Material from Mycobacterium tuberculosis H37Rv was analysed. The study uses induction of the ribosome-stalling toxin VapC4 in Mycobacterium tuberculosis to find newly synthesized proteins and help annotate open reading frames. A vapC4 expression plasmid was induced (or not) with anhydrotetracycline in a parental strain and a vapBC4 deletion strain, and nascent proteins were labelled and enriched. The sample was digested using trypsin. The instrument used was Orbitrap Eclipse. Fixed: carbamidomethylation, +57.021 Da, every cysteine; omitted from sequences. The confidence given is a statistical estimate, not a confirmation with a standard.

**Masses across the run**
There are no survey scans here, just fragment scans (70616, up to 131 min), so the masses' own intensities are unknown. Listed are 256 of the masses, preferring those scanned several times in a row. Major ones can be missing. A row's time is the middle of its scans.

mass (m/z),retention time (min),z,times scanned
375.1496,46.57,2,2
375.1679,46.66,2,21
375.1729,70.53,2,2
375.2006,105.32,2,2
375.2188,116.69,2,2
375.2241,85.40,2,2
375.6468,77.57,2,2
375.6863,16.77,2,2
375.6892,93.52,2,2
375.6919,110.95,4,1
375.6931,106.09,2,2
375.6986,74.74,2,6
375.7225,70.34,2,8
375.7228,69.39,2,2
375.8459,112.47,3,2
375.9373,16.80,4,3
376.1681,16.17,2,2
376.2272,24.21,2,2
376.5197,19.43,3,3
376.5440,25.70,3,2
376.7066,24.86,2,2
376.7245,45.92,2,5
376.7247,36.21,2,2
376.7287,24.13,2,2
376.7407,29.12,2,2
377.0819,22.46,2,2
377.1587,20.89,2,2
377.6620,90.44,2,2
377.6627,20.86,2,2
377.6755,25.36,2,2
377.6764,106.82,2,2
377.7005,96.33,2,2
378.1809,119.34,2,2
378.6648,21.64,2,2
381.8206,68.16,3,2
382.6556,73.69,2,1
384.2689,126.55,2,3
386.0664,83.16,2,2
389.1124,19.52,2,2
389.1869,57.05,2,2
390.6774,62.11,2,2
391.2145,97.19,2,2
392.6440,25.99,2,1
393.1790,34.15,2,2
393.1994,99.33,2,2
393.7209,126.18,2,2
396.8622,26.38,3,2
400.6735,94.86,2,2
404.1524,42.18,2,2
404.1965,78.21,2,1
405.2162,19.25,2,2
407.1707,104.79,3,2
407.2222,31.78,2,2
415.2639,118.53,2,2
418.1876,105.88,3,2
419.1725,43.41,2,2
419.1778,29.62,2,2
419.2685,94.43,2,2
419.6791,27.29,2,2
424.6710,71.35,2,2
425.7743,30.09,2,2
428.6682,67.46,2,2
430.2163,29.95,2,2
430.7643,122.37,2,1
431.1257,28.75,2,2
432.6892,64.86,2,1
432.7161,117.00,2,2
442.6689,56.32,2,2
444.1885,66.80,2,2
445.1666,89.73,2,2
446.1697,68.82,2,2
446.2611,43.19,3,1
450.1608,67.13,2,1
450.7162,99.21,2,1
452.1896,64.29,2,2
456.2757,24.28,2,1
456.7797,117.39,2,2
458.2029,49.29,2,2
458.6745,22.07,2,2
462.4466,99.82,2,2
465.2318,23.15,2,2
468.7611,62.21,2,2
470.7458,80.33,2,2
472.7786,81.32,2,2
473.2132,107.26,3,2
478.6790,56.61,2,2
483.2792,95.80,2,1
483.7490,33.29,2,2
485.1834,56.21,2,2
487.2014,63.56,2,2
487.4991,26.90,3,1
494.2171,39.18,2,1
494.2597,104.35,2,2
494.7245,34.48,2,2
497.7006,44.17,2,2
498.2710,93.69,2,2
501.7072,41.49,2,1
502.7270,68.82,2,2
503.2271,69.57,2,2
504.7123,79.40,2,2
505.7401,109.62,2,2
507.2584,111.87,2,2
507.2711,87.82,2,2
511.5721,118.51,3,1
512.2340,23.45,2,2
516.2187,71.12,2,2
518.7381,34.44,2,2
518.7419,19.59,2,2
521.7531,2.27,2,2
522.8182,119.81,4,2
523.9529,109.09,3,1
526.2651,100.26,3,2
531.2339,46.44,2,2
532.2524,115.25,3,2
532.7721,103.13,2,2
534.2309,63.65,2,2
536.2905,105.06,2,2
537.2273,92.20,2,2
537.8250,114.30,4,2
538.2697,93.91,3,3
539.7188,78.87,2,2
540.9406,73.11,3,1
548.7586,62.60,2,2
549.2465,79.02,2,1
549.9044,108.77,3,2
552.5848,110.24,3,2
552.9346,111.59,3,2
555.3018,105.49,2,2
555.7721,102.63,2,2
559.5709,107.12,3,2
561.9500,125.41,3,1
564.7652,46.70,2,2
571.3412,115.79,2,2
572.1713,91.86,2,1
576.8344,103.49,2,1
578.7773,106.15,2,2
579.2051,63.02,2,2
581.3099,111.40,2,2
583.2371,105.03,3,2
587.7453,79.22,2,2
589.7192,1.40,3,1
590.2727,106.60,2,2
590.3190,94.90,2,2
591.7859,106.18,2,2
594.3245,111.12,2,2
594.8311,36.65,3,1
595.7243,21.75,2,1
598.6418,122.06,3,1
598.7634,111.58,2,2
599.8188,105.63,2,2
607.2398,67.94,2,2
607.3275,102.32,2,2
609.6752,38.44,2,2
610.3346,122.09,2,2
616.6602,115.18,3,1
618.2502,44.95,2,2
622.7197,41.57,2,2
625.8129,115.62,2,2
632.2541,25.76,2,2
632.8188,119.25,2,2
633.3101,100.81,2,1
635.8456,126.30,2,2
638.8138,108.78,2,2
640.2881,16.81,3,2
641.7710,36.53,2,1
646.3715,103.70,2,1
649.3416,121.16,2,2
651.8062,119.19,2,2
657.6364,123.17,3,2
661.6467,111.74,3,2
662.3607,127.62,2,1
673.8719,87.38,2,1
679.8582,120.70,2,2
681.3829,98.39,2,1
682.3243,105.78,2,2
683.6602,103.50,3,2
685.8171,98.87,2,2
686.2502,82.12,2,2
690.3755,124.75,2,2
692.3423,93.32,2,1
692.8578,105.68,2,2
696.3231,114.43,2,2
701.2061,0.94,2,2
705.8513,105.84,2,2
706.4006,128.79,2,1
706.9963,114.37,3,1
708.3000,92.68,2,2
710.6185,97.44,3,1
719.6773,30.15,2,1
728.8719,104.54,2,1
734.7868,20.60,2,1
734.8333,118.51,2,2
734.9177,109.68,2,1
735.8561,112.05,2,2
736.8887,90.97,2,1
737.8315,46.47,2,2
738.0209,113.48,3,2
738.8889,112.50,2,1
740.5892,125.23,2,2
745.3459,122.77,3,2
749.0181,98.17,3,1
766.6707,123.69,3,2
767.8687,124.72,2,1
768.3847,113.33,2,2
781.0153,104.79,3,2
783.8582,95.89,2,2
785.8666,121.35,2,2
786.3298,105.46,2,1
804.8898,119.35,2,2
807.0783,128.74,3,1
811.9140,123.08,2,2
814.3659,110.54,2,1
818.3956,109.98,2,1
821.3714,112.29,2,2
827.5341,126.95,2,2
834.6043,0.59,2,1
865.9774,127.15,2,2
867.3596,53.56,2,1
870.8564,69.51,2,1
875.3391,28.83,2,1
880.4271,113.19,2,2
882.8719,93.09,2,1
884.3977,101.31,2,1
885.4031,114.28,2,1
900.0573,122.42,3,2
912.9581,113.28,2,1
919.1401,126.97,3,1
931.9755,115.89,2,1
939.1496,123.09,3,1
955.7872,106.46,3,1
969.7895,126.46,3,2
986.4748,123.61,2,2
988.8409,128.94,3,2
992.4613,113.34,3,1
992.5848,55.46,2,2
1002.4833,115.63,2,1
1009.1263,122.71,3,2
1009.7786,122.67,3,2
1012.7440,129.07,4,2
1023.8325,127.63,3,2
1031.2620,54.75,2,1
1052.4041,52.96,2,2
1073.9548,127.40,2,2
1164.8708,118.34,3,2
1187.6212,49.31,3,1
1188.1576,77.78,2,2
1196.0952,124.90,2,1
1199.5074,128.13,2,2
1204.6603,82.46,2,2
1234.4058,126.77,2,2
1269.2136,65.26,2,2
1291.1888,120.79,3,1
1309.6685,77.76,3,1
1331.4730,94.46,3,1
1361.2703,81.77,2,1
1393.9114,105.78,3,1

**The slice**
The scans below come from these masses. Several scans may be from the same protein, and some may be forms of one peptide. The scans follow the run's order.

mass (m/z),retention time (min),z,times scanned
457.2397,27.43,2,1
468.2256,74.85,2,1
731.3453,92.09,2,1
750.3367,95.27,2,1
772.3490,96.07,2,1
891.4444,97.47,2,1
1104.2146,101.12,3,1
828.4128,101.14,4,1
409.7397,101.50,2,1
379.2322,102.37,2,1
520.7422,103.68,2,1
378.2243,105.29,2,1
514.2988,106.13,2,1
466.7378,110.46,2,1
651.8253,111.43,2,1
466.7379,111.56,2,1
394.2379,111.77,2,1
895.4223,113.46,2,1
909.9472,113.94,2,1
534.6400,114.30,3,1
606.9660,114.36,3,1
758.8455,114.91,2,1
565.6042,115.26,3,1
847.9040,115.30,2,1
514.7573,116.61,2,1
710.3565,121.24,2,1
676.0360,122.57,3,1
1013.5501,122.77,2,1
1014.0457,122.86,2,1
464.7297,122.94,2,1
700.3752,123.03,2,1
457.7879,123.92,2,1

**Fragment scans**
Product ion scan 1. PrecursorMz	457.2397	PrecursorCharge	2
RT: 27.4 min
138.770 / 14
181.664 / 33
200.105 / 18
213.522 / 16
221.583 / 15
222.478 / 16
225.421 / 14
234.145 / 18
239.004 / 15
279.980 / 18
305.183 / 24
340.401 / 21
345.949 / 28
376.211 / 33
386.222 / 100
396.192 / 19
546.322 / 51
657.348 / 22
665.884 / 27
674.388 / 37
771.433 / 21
Match: none found

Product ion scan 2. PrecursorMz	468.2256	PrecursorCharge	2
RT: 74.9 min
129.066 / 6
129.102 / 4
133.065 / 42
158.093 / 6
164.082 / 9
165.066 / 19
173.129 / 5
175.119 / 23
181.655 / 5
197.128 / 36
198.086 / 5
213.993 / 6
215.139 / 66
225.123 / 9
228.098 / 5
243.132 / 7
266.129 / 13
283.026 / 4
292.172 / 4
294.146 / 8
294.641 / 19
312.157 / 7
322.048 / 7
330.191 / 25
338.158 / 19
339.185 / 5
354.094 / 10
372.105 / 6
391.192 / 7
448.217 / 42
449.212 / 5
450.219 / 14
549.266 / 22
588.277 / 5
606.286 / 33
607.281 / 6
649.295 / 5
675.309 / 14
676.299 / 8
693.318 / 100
Match: ELSGTGTDR, probability 99%
Fragment ions:
  158.093 y1-NH3+
  175.119 y1+
  215.139 a2+
  225.123 b2-H2O+
  243.132 b2+
  266.129 y5-H2O++
  294.641 y6-H2O++
  312.157 b3-H2O+
  338.158 y7-H2O++
  391.192 y3+
  448.217 y4+
  549.266 y5+
  588.277 y6-H2O+
  606.286 y6+
  675.309 y7-H2O+
  676.299 y7-NH3+
  693.318 y7+

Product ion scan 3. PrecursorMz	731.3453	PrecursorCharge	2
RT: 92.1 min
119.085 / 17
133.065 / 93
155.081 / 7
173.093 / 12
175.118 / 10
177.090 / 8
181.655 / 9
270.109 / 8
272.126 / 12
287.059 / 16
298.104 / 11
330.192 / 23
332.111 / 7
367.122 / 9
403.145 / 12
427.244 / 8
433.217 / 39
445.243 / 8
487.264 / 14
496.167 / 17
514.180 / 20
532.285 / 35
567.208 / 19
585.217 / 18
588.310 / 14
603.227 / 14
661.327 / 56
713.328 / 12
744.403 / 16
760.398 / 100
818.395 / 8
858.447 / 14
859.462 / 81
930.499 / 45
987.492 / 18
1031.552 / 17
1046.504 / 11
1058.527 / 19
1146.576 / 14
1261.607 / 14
Match: EADDTAVVEVGGSGR, probability 99%
Fragment ions:
  173.093 a2+
  175.118 y1+
  298.104 b3-H2O+
  332.111 int DDT
  403.145 int ADDT
  433.217 y5+
  514.180 b5-H2O+
  532.285 y6+
  585.217 b6-H2O+
  603.227 b6+
  661.327 y7+
  760.398 y8+
  859.462 y9+
  930.499 y10+
  1031.552 y11+
  1146.576 y12+
  1261.607 y13+
Probably mixed in: STTLAENGVTPSAGR (2+, m/z 730.87): y5+ 487.264, y6+ 588.310, y8+ 744.403, y9+ 858.447, y10+ 987.492, y11+ 1058.527

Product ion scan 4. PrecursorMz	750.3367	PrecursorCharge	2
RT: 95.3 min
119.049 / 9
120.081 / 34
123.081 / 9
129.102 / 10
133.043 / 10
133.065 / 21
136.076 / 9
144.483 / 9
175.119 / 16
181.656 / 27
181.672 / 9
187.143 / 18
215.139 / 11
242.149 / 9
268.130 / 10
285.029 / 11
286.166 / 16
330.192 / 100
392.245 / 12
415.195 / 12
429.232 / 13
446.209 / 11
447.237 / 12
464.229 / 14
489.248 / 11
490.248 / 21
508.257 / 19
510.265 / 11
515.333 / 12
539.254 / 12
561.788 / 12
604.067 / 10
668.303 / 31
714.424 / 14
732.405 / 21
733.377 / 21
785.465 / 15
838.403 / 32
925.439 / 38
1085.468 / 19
Match: (-17.03)-QVGFCSGIENYSR, probability 99%
Fragment ions:
  120.081 Imm-F
  133.043 Imm-C(cam)
  136.076 Imm-Y
  175.119 y1+
  268.130 b3+
  415.195 b4+
  539.254 y4+
  668.303 y5+
  838.403 y7+
  925.439 y8+
  1085.468 y9+

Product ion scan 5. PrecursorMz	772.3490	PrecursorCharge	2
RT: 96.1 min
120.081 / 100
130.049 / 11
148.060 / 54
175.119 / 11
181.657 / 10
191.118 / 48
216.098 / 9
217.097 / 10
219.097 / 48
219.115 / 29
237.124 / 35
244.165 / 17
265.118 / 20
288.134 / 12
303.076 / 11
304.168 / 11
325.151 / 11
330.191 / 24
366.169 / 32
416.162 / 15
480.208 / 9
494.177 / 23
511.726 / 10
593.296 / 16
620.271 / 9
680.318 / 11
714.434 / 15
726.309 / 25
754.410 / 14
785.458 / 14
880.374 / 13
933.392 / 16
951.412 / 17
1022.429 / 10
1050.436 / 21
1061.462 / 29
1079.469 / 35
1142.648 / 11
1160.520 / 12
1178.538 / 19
Match: TYSQIDDGAAGVFAE, probability 99%
Fragment ions:
  120.081 Imm-F
  130.049 y1-H2O+
  148.060 y1+
  191.118 int FA-CO
  216.098 int SQ
  219.097 y2+
  219.115 int FA
  237.124 a2+
  265.118 b2+
  304.168 int GVF
  366.169 y3+
  480.208 b4+
  593.296 b5+
  880.374 b8+
  933.392 b9-H2O+
  951.412 b9+
  1022.429 b10+
  1061.462 b11-H2O+
  1079.469 b11+
  1160.520 b12-H2O+
  1178.538 b12+

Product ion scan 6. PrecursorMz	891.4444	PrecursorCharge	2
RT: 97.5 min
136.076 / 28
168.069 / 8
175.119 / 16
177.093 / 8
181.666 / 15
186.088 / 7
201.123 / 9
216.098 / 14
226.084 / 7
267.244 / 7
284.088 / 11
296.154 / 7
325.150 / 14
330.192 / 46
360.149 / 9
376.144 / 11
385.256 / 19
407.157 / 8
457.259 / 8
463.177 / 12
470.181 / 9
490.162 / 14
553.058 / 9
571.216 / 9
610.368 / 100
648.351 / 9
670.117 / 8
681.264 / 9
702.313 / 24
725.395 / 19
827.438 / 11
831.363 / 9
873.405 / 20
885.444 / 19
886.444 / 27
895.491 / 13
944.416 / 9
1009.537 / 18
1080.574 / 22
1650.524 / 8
Match: (-17.03)-QIAYNEANGIDPQPLR, probability 99%
Fragment ions:
  136.076 Imm-Y
  175.119 y1+
  186.088 int AN
  385.256 y3+
  407.157 int YNE
  610.368 y5+
  702.313 b6+
  725.395 y6+
  895.491 y8+
  944.416 b9+
  1009.537 y9+
  1080.574 y10+

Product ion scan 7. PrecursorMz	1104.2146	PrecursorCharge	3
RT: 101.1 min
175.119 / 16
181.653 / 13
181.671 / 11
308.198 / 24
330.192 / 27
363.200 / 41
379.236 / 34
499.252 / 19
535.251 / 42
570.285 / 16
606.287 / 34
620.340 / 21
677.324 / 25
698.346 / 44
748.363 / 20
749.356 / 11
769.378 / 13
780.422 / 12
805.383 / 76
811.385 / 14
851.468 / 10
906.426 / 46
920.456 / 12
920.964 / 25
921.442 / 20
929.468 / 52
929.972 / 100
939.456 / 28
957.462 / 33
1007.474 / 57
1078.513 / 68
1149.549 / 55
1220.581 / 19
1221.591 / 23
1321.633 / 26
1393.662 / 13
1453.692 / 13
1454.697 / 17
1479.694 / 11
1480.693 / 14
Match: STAPATTQAQPSNPTPPLASATAAATTGAAAGDTSR, probability 90%
Fragment ions:
  175.119 y1+
  308.198 int PPL
  363.200 y3+
  379.236 int PPLA
  499.252 int PATTQ
  535.251 y5+
  570.285 int PATTQA
  606.287 y6+
  677.324 y7+
  748.363 y8+
  805.383 y9+
  906.426 y10+
  920.456 y21-H2O++
  920.964 y21-NH3++
  929.468 y21++
  929.972 y21++ isotope
  939.456 b10-H2O+
  957.462 b10+
  1007.474 y11+
  1078.513 y12+
  1149.549 y13+
  1220.581 y14+
  1221.591 y14+ isotope
  1321.633 y15+
  1453.692 b15+
  1454.697 b15+ isotope
  1479.694 y17+
  1480.693 y17+ isotope

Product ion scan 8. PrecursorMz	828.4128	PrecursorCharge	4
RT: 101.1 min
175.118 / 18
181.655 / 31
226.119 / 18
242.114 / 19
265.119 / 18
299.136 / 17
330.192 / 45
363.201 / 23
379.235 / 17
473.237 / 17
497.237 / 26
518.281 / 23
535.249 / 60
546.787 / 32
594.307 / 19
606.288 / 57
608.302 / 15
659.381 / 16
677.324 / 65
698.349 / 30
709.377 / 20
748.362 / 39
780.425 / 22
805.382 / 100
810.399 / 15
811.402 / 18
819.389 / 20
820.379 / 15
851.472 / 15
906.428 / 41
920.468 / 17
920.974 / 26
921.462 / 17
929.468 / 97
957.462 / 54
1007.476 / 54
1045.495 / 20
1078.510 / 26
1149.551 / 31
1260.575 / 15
Same neutral mass as scan 7, at another charge and at about the same time. Shared peaks include that scan's y7+, y8+, y9+, y10+, y11+, y12+, y13+ and y21++.
Match: STAPATTQAQPSNPTPPLASATAAATTGAAAGDTSR, probability 90%
Fragment ions:
  175.118 y1+
  226.119 int QP
  242.114 b3-H2O+
  299.136 int PSN
  363.201 y3+
  379.235 int PPLA
  497.237 int PSNPT
  535.249 y5+
  606.288 y6+
  677.324 y7+
  748.362 y8+
  805.382 y9+
  811.402 b9-H2O+
  906.428 y10+
  920.468 y21-H2O++
  920.974 y21-H2O++ isotope
  929.468 y21++
  957.462 b10+
  1007.476 y11+
  1078.510 y12+
  1149.551 y13+

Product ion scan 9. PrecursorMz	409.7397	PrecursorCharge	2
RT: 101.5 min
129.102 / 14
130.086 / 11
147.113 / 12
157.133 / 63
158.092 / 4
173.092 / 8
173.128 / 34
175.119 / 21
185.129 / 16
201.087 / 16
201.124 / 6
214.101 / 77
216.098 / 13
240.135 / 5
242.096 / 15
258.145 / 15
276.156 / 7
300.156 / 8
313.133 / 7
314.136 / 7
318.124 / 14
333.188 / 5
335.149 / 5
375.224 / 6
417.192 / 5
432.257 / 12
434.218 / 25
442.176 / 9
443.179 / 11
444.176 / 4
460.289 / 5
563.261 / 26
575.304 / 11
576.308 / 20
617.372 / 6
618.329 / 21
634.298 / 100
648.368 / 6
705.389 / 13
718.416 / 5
Match: LGSTTIAR, probability 90%
Fragment ions:
  158.092 y1-NH3+
  175.119 y1+
  240.135 b3-H2O+
  258.145 b3+
  460.289 y4+
  648.368 y6+
  705.389 y7+

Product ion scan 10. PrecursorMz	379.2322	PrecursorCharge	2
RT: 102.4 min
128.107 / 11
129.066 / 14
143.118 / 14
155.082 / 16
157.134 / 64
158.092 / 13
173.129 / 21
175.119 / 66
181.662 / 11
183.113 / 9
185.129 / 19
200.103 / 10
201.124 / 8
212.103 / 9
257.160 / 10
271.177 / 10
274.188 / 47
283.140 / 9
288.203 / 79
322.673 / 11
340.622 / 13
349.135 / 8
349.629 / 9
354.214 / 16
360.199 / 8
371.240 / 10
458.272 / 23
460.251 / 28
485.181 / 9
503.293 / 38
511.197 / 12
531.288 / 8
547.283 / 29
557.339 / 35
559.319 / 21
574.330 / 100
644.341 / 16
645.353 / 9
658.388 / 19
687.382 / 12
Match: VTVSPVR, probability 99%
Fragment ions:
  158.092 y1-NH3+
  173.129 a2+
  175.119 y1+
  183.113 b2-H2O+
  201.124 b2+
  257.160 y2-NH3+
  274.188 y2+
  354.214 y3-NH3+
  371.240 y3+
  458.272 y4+
  557.339 y5+
  658.388 y6+

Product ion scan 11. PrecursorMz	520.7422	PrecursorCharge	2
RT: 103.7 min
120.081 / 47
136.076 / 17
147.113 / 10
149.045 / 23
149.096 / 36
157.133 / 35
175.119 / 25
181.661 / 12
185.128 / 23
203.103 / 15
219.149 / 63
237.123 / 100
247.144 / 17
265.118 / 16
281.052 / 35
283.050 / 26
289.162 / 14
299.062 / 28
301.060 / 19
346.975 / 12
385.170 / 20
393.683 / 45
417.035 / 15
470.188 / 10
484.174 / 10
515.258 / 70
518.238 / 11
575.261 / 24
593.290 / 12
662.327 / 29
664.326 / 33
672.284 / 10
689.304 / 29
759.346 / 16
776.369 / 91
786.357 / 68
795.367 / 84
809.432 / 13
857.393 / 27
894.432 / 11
Match: TYNFPENR, probability 99%
Fragment ions:
  120.081 Imm-F
  136.076 Imm-Y
  175.119 y1+
  237.123 a2+
  265.118 b2+
  289.162 y2+
  515.258 y4+
  662.327 y5+
  759.346 y6-NH3+
  776.369 y6+
Probably mixed in: FVMANSSASK (2+, m/z 521.26): y1+ 147.113, b2+ 247.144, y6+ 593.290, y7+ 664.326, y8+ 795.367, y9+ 894.432

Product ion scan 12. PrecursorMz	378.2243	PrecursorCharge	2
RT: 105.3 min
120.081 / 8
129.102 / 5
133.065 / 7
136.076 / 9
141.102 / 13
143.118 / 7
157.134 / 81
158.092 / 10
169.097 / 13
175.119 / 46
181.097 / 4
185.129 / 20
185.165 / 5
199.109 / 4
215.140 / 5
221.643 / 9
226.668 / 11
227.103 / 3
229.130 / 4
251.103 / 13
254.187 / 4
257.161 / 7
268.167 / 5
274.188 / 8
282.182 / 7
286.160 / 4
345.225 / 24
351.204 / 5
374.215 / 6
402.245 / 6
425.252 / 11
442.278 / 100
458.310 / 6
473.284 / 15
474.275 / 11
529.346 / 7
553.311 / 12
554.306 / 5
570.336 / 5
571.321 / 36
Match: ALEPAVR, probability 80%; anything else, probability 20%
Fragment ions:
  141.102 int PA-CO
  157.134 a2+
  158.092 y1-NH3+
  169.097 int PA
  175.119 y1+
  185.129 b2+
  199.109 int EP-CO
  221.643 y4++
  227.103 int EP
  257.161 y2-NH3+
  268.167 int PAV
  274.188 y2+
  286.160 y5++
  345.225 y3+
  425.252 y4-NH3+
  442.278 y4+
  553.311 y5-H2O+
  571.321 y5+

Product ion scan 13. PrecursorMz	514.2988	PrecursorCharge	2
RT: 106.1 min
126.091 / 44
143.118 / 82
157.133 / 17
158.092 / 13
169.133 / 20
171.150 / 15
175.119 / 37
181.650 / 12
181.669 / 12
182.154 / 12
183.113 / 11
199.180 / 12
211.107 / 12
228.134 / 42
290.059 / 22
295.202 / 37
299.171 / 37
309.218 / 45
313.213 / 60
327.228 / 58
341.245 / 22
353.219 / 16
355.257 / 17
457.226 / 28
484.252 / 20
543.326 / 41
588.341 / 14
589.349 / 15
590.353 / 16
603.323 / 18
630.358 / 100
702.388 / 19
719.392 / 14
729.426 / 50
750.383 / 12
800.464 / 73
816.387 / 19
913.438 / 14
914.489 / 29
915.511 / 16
Match: INAVSPSIAR, probability 99%
Fragment ions:
  158.092 y1-NH3+
  175.119 y1+
  211.107 b2-NH3+
  228.134 b2+
  299.171 b3+
  543.326 y5+
  630.358 y6+
  729.426 y7+
  800.464 y8+

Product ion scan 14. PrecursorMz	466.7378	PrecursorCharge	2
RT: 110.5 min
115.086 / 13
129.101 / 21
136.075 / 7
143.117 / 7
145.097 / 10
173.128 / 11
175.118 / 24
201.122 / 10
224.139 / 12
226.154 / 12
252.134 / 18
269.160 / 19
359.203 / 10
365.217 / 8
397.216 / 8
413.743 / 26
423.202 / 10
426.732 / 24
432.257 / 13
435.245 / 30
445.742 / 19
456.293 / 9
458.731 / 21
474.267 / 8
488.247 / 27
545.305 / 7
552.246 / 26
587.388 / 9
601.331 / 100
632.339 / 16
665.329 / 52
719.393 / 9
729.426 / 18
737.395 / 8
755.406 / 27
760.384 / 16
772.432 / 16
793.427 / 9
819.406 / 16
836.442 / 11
Match: TADDLLER, probability 90%
Fragment ions:
  145.097 a2+
  175.118 y1+
  760.384 y6+

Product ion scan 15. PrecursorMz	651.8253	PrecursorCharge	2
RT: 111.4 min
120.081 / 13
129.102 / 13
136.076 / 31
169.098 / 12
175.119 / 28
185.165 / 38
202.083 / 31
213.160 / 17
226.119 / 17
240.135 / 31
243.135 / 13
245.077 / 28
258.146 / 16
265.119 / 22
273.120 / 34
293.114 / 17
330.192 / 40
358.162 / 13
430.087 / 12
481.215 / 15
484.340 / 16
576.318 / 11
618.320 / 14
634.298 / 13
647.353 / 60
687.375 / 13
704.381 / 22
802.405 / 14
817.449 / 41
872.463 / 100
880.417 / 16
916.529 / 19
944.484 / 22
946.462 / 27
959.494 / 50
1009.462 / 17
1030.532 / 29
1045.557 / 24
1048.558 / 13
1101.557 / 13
Match: SNAASPQPFRVE, probability 90%
Fragment ions:
  120.081 Imm-F
  202.083 b2+
  273.120 b3+
  647.353 y5+
  872.463 y7+
  959.494 y8+
  1030.532 y9+

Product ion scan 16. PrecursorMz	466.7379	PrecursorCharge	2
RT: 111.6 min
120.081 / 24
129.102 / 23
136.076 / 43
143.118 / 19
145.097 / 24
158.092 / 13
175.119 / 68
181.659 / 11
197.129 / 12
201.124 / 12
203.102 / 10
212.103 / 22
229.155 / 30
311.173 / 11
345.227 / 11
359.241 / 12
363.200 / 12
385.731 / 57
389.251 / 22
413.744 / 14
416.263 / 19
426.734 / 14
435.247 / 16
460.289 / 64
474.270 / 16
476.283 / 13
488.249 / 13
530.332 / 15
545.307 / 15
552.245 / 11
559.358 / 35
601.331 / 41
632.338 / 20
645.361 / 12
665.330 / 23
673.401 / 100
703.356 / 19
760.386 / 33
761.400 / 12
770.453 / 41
Match: TADDLLER, probability 99%
Fragment ions:
  145.097 a2+
  158.092 y1-NH3+
  175.119 y1+
  530.332 y4+
  645.361 y5+
  760.386 y6+
Probably mixed in: YPNVAITR (2+, m/z 467.26): y3+ 389.251, y4+ 460.289, y5+ 559.358, y6+ 673.401, y7+ 770.453

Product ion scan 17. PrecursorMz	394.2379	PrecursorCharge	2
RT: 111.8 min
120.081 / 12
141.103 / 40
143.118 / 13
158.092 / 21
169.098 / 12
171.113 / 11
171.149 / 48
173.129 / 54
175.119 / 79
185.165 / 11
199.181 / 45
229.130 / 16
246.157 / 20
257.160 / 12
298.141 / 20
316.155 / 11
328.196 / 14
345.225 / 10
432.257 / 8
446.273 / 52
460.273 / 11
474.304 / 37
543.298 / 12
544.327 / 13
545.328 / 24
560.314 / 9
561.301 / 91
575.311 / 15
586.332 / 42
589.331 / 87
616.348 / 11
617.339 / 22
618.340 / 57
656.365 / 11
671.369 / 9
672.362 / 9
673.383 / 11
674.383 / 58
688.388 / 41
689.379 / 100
Match: ILDTVAR, probability 99%
Fragment ions:
  158.092 y1-NH3+
  175.119 y1+
  199.181 a2+
  229.130 y2-NH3+
  246.157 y2+
  328.196 y3-NH3+
  345.225 y3+
  446.273 y4+
  561.301 y5+
  674.383 y6+

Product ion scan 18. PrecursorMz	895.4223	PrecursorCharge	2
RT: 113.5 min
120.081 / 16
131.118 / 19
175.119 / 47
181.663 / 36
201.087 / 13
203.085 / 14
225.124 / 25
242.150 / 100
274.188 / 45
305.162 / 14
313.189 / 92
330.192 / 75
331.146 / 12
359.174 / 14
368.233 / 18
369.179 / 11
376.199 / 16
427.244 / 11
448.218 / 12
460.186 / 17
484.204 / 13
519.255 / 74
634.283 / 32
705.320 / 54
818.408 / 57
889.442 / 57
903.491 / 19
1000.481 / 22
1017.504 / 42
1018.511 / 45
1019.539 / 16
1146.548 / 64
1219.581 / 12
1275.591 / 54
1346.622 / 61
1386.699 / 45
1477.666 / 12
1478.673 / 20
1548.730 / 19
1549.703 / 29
Match: LQAMAEEQALADASADR, probability 99%
Fragment ions:
  175.119 y1+
  201.087 int AE
  203.085 int AM
  225.124 b2-NH3+
  242.150 b2+
  313.189 b3+
  331.146 int QAM
  448.218 y4+
  519.255 y5+
  634.283 y6+
  705.320 y7+
  818.408 y8+
  889.442 y9+
  1000.481 y10-NH3+
  1017.504 y10+
  1018.511 y10+ isotope
  1146.548 y11+
  1275.591 y12+
  1346.622 y13+
  1477.666 y14+
  1478.673 y14+ isotope

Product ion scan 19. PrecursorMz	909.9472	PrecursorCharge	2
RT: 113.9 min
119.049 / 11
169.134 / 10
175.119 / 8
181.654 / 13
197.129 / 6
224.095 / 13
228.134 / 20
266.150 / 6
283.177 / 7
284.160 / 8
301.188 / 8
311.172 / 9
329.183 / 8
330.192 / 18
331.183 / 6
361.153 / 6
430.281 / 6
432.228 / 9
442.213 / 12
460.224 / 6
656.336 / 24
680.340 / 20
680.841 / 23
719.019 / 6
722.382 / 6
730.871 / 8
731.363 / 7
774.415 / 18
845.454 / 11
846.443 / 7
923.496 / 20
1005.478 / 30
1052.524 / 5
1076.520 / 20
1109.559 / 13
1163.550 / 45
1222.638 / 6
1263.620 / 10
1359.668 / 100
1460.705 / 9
Match: AGVMTPVSACASGAEAIAR, probability 99%
Fragment ions:
  169.134 int PV-CO
  175.119 y1+
  197.129 int PV
  228.134 b3+
  266.150 int PVS-H2O
  284.160 int PVS
  430.281 y4+
  432.228 a5+
  442.213 b5-H2O+
  460.224 b5+
  656.336 b7+
  680.340 y14++
  680.841 y14++ isotope
  730.871 y15++
  774.415 y8+
  845.454 y9+
  1005.478 y10+
  1076.520 y11+
  1163.550 y12+
  1359.668 y14+
  1460.705 y15+

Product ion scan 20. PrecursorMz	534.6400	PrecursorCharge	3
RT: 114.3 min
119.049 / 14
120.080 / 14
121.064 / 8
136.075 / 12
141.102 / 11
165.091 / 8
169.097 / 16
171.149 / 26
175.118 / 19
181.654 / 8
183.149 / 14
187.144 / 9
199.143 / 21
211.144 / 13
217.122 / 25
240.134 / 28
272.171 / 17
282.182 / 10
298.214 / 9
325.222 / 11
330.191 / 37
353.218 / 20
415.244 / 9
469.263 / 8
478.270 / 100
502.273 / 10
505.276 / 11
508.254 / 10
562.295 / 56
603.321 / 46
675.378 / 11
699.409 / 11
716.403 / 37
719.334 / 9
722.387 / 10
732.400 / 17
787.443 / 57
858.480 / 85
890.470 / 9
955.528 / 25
Match: VVVVTAAAGTGIGSATAR isolated at M+1, probability 90%
Fragment ions:
  171.149 a2+
  175.118 y1+
  199.143 b2+
  298.214 b3+
  505.276 y5+
  508.254 y12-NH3++
  562.295 y6+
  675.378 y7+
  732.400 y8+
  890.470 y10+

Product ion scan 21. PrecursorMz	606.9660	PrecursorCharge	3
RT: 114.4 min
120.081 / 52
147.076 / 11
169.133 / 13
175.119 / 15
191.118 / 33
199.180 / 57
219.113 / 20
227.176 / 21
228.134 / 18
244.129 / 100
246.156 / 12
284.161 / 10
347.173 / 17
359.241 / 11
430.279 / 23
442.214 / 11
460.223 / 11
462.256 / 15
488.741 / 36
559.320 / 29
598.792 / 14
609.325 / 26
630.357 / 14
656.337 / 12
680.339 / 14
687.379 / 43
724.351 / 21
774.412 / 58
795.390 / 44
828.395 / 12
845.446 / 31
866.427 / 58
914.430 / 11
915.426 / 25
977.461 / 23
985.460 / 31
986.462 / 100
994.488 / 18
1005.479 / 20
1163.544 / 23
Same neutral mass as scan 19, at another charge and at about the same time. Recurring here: scan 19's b7+, y1+, y4+, y8+, y9+, y10+, y12+ and y14++.
Match: AGVMTPVSACASGAEAIAR, probability 99%
Fragment ions:
  175.119 y1+
  228.134 b3+
  246.156 y2+
  284.161 int PVS
  359.241 y3+
  430.279 y4+
  442.214 b5-H2O+
  460.223 b5+
  559.320 y5+
  630.357 y6+
  656.337 b7+
  680.339 y14++
  687.379 y7+
  774.412 y8+
  845.446 y9+
  1005.479 y10+
  1163.544 y12+
Probably mixed in: FAQAADFSVEK (2+, m/z 606.80): b2+ 219.113, b3+ 347.173, y4+ 462.256, y5+ 609.325, y6+ 724.351, y7+ 795.390, y8+ 866.427, y9+ 994.488

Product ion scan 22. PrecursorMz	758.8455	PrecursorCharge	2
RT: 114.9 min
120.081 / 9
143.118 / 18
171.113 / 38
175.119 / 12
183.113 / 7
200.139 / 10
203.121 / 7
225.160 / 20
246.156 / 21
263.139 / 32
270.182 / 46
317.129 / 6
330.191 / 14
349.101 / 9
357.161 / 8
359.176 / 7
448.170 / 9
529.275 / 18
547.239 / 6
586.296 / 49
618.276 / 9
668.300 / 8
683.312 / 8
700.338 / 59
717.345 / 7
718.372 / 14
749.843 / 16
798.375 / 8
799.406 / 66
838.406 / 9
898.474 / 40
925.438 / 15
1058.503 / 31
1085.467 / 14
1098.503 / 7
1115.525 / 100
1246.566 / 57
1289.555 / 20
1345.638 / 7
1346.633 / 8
Compared with scan 4, this peptide measures about 17.02 Da heavier. Recurring here: that scan's y1+, y5+, y7+, y8+ and y9+.
Match: QVGFCSGIENYSR, probability 90%
Fragment ions:
  120.081 Imm-F
  175.119 y1+
  200.139 a2+
  668.300 y5+
  749.843 precursor-H2O++
  838.406 y7+
  925.438 y8+
  1085.467 y9+
  1289.555 y11+
Probably mixed in: VAVMGCVVNGPGEAR (2+, m/z 758.37): b2+ 171.113, y2+ 246.156, b3+ 270.182, y5+ 529.275, y6+ 586.296, b6+ 618.276, y7+ 700.338, b7+ 717.345, y8+ 799.406, y9+ 898.474, y10+ 1058.503, y11+ 1115.525, y12+ 1246.566, y13+ 1345.638

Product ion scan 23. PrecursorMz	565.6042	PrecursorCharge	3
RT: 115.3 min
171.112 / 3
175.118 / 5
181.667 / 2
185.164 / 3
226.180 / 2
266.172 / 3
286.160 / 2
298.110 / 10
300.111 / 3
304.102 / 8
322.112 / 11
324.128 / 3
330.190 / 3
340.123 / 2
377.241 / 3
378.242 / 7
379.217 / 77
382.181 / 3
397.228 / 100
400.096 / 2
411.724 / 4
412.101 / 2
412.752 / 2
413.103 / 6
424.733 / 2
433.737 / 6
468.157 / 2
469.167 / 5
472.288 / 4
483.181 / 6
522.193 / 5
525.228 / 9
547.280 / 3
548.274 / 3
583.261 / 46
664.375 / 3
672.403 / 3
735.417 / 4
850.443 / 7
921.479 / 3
Match: SDQSEQVADAVNYLR, probability 90%
Fragment ions:
  175.118 y1+
  548.274 y4-NH3+
  664.375 y5+
  735.417 y6+
  850.443 y7+
  921.479 y8+

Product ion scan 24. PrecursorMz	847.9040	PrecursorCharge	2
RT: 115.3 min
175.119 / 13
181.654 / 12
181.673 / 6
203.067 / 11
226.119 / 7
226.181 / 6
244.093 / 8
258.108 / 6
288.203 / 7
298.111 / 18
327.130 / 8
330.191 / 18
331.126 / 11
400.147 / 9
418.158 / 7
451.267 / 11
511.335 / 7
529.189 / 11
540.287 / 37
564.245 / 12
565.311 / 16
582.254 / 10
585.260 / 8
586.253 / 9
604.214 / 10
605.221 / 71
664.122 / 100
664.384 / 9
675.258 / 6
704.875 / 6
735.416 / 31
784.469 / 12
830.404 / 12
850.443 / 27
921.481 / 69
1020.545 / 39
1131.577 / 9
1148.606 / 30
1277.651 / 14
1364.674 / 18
The same neutral mass as scan 23, at another charge and at about the same time. Recurring here: scan 23's y1+, y5+, y6+, y7+ and y8+.
Match: SDQSEQVADAVNYLR, probability 99%
Fragment ions:
  175.119 y1+
  203.067 b2+
  244.093 int DQ
  258.108 int EQ
  288.203 y2+
  331.126 b3+
  400.147 b4-H2O+
  418.158 b4+
  451.267 y3+
  529.189 b5-H2O+
  565.311 y4+
  664.384 y5+
  675.258 b6+
  735.416 y6+
  850.443 y7+
  921.481 y8+
  1020.545 y9+
  1131.577 y10-NH3+
  1148.606 y10+
  1277.651 y11+
  1364.674 y12+

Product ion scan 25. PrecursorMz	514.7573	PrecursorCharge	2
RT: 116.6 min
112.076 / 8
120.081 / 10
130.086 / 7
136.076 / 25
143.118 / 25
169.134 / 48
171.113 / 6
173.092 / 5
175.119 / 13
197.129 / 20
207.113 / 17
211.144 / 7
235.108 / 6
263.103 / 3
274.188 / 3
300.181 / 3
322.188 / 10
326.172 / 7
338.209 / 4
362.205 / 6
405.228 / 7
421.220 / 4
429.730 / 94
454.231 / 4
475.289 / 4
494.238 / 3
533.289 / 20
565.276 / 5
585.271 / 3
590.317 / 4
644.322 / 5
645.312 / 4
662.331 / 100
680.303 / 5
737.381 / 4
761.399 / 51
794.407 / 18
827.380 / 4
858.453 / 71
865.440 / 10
Match: YAGFDISQK, probability 99%
Fragment ions:
  120.081 Imm-F
  130.086 y1-NH3+
  136.076 Imm-Y
  207.113 a2+
  235.108 b2+
  362.205 y3+
  475.289 y4+
  590.317 y5+
  737.381 y6+
  794.407 y7+
  865.440 y8+
Probably mixed in: AVPVEQMVR (2+, m/z 514.78): b2+ 171.113, y1+ 175.119, y2+ 274.188, y3+ 405.228, y4+ 533.289, y5+ 662.331, y6+ 761.399, y7+ 858.453

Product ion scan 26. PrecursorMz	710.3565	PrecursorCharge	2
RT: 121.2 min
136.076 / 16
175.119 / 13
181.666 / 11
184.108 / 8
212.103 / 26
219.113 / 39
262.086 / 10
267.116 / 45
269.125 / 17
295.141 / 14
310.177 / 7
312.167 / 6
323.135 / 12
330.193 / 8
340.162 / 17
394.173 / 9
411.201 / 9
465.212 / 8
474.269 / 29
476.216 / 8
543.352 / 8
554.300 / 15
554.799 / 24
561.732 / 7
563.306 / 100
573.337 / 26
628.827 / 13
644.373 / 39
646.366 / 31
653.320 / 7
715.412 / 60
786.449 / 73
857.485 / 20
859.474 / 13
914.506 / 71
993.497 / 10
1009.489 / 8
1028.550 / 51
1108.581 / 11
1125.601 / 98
Match: YMPNGAAAAVGLER, probability 99%
Fragment ions:
  136.076 Imm-Y
  175.119 y1+
  184.108 int PN-CO
  212.103 int PN
  267.116 a2+
  269.125 int PNG
  340.162 int PNGA
  411.201 int PNGAA
  474.269 y4+
  554.300 y12-H2O++
  563.306 y12++
  573.337 y5+
  628.827 y13++
  644.373 y6+
  715.412 y7+
  786.449 y8+
  857.485 y9+
  914.506 y10+
  1028.550 y11+
  1108.581 y12-NH3+
  1125.601 y12+

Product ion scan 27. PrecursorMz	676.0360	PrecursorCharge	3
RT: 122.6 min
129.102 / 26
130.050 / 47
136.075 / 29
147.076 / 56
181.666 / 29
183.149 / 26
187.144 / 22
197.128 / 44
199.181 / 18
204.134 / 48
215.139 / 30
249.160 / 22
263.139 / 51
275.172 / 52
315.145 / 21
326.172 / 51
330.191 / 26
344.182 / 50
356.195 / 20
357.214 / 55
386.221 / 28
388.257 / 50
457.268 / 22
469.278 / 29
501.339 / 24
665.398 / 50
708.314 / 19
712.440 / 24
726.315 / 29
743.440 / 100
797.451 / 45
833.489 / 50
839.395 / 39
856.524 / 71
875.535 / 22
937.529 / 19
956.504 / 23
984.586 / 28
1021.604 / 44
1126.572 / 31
Match: LTEIAQSGNQQINQILAGK, probability 99%
Fragment ions:
  129.102 y1-H2O+
  187.144 a2+
  197.128 b2-H2O+
  204.134 y2+
  215.139 b2+
  275.172 y3+
  326.172 b3-H2O+
  344.182 b3+
  356.195 int QIN
  388.257 y4+
  457.268 b4+
  469.278 int INQI
  501.339 y5+
  743.440 y7+
  856.524 y8+
  984.586 y9+

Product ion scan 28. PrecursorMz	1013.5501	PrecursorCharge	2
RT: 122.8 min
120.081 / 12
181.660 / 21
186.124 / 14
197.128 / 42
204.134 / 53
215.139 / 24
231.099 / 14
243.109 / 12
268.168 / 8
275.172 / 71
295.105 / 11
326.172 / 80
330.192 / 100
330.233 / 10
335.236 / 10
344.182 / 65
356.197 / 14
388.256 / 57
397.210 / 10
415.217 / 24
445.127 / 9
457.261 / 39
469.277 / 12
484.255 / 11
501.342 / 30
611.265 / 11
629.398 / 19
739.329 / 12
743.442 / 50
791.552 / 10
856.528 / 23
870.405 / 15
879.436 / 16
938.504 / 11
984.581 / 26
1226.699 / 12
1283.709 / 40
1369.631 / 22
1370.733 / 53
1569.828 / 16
The same neutral mass as scan 27, at another charge and at about the same time. The peaks in common include scan 27's b4+, y2+, y3+, y4+, y5+, y7+, y8+ and y9+.
Match: LTEIAQSGNQQINQILAGK, probability 99%
Fragment ions:
  186.124 y2-H2O+
  197.128 b2-H2O+
  204.134 y2+
  215.139 b2+
  231.099 int TE
  243.109 int NQ
  275.172 y3+
  326.172 b3-H2O+
  344.182 b3+
  388.256 y4+
  415.217 int TEIA
  457.261 b4+
  469.277 int INQI
  484.255 int NQQI
  501.342 y5+
  629.398 y6+
  743.442 y7+
  856.528 y8+
  984.581 y9+
  1226.699 y11+
  1283.709 y12+
  1370.733 y13+
  1569.828 y15+

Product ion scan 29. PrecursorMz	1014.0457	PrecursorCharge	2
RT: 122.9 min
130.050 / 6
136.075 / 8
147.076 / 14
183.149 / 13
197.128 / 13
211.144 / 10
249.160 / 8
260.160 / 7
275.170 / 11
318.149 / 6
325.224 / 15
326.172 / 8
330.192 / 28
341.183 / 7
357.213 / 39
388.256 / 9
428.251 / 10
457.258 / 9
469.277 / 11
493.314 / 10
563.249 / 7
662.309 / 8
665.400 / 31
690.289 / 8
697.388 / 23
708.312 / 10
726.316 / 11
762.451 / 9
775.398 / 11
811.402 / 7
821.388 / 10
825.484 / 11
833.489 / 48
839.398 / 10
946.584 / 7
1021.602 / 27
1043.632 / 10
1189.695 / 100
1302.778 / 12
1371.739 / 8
Match: LTEIAQSGNQQIN(+0.98)QILAGK, probability 20%; LTEIAQSGN(+0.98)QQINQILAGK, probability 20%; LTEIAQSGNQQINQ(+0.98)ILAGK, probability 5%; LTEIAQSGNQ(+0.98)QINQILAGK, probability 5%; anything else, probability 50%
Fragment ions (first sequence):
  197.128 b2-H2O+
  275.170 y3+
  326.172 b3-H2O+
  388.256 y4+
  457.258 b4+
  1371.739 y13+

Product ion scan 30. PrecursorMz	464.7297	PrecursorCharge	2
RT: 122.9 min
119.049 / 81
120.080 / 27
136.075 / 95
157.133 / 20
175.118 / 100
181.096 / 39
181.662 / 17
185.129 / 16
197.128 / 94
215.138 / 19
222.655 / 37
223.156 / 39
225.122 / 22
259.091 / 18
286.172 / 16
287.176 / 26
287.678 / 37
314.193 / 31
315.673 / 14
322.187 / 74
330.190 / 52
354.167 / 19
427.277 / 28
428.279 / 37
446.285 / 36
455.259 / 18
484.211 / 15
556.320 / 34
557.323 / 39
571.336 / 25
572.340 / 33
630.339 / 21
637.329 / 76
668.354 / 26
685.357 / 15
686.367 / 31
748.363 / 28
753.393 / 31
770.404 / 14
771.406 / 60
Match: YQSLDFR, probability 95%
Fragment ions:
  120.080 Imm-F
  136.075 Imm-Y
  175.118 y1+
  322.187 y2+
  637.329 y5+
  748.363 y6-NH3+

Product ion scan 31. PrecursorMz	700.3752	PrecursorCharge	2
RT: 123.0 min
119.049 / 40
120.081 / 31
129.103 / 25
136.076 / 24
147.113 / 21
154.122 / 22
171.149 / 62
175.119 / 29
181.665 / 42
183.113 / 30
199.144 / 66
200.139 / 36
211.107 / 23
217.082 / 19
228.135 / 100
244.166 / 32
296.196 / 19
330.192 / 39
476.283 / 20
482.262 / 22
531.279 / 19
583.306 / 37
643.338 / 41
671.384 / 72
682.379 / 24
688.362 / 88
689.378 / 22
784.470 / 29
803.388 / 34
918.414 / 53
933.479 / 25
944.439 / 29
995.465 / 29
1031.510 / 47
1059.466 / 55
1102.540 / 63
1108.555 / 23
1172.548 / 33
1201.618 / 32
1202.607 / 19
Match: VVVAIDDPDTSLR, probability 99%
Fragment ions:
  171.149 a2+
  175.119 y1+
  199.144 b2+
  476.283 y4+
  688.362 y6+
  803.388 y7+
  918.414 y8+
  1031.510 y9+
  1102.540 y10+
  1201.618 y11+
Probably mixed in: LNLDDM(+15.99)VTTAYK (2+, m/z 700.34): y1+ 147.113, b2+ 228.135, y4+ 482.262, y5+ 583.306, y6+ 682.379, y8+ 944.439, y9+ 1059.466, y10+ 1172.548

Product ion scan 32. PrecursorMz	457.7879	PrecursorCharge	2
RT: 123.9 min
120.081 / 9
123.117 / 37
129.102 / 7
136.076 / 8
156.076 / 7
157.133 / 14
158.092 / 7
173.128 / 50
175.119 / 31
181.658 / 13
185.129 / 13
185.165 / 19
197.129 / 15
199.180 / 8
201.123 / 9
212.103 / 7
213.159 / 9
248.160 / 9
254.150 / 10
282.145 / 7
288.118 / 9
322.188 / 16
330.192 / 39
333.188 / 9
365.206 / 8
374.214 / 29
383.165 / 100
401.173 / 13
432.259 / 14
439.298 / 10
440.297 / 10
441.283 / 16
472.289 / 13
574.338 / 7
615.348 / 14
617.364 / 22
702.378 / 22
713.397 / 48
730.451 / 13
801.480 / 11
Match: IAIGGATLAK, probability 75%; anything else, probability 25%
Fragment ions:
  129.102 y1-H2O+
  157.133 a2+
  185.129 b2+
  201.123 y2-NH3+
  617.364 y7+
  730.451 y8+
  801.480 y9+

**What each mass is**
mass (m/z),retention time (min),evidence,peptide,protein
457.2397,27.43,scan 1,unassigned,-
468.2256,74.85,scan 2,ELSGTGTDR,DUF3073 domain-containing protein (I6XWB9)
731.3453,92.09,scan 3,EADDTAVVEVGGSGR,uvrB
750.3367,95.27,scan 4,(-17.03)-QVGFCSGIENYSR,uvrB
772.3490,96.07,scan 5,TYSQIDDGAAGVFAE,PE35
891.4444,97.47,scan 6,(-17.03)-QIAYNEANGIDPQPLR,uvrB
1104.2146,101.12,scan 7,STAPATTQAQPSNPTPPLASATAAATTGAAAGDTSR,Rv2082
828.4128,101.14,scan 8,STAPATTQAQPSNPTPPLASATAAATTGAAAGDTSR,Rv2082
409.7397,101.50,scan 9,LGSTTIAR,dnaG
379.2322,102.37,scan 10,VTVSPVR,ripB
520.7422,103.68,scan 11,TYNFPENR,prfA
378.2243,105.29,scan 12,ALEPAVR (uncertain),-
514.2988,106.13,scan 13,INAVSPSIAR,ipdF
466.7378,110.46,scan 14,TADDLLER,Rv2082
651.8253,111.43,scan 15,SNAASPQPFRVE,Possible dehydrogenase (O69693)
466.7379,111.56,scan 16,TADDLLER,Rv2082
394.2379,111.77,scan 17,ILDTVAR,Rv2082
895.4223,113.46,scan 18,LQAMAEEQALADASADR,prfA
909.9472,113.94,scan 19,AGVMTPVSACASGAEAIAR,kasB
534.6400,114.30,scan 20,VVVVTAAAGTGIGSATAR isolated at M+1,ipdF
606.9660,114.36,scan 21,AGVMTPVSACASGAEAIAR,kasB
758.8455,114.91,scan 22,QVGFCSGIENYSR,uvrB
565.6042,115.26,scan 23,SDQSEQVADAVNYLR,Rv2082
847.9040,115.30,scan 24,SDQSEQVADAVNYLR,Rv2082
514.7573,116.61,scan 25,YAGFDISQK,Rv1498c (or a close relative)
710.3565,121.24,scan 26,YMPNGAAAAVGLER,kasB
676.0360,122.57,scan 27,LTEIAQSGNQQINQILAGK,Rv2082
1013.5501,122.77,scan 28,LTEIAQSGNQQINQILAGK,Rv2082
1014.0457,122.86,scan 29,LTEIAQSGNQQIN(+0.98)QILAGK (only a guess),"Rv2082, if the peptide is right"
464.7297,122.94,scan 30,YQSLDFR,Rv1498c (or a close relative)
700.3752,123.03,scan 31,VVVAIDDPDTSLR,ctpH
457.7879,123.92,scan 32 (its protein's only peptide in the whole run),IAIGGATLAK (uncertain),"menE, if the peptide is right (rests on one peptide)"

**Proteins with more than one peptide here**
- Scans 3, 4, 6 and 22: 3 peptides of UvrABC system protein B (uvrB, P9WFC7). These scans cover residues 321-333, 597-612 and 625-639 of its 719 residues.
- Scans 7, 8, 14, 16, 17, 23, 24, 27 and 28: 5 peptides of Uncharacterized protein Rv2082 (Rv2082, Q10690). These scans cover residues 61-68, 87-101, 104-122, 473-508 and 519-525 of its 721 residues. Scan 29 may belong here too.
- Scans 11 and 18: 2 peptides of Peptide chain release factor 1 (prfA, P9WHG3). These scans cover residues 279-295 and 310-317 of its 357 residues.
- Scans 13 and 20: 2 peptides of (5R,7aS)-5-hydroxy-7a-methyl-1-oxo-2,3,5,6,7,7a-hexahydro-1H-indene-carboxyl-CoA reductase (ipdF, I6YCF0). These scans cover residues 20-37 and 195-204 of its 262 residues.
- Scans 19, 21 and 26: 2 peptides of 3-oxoacyl-[acyl-carrier-protein] synthase 2 (kasB, P9WQD7). These scans cover residues 144-157 and 161-179 of its 417 residues.
- Scans 25 and 30: 2 peptides of Uncharacterised methyltransferase Rv1498c (Rv1498c, P9WLW9). These scans cover residues 89-97 and 131-137 of its 269 residues. Each could also come from a close relative.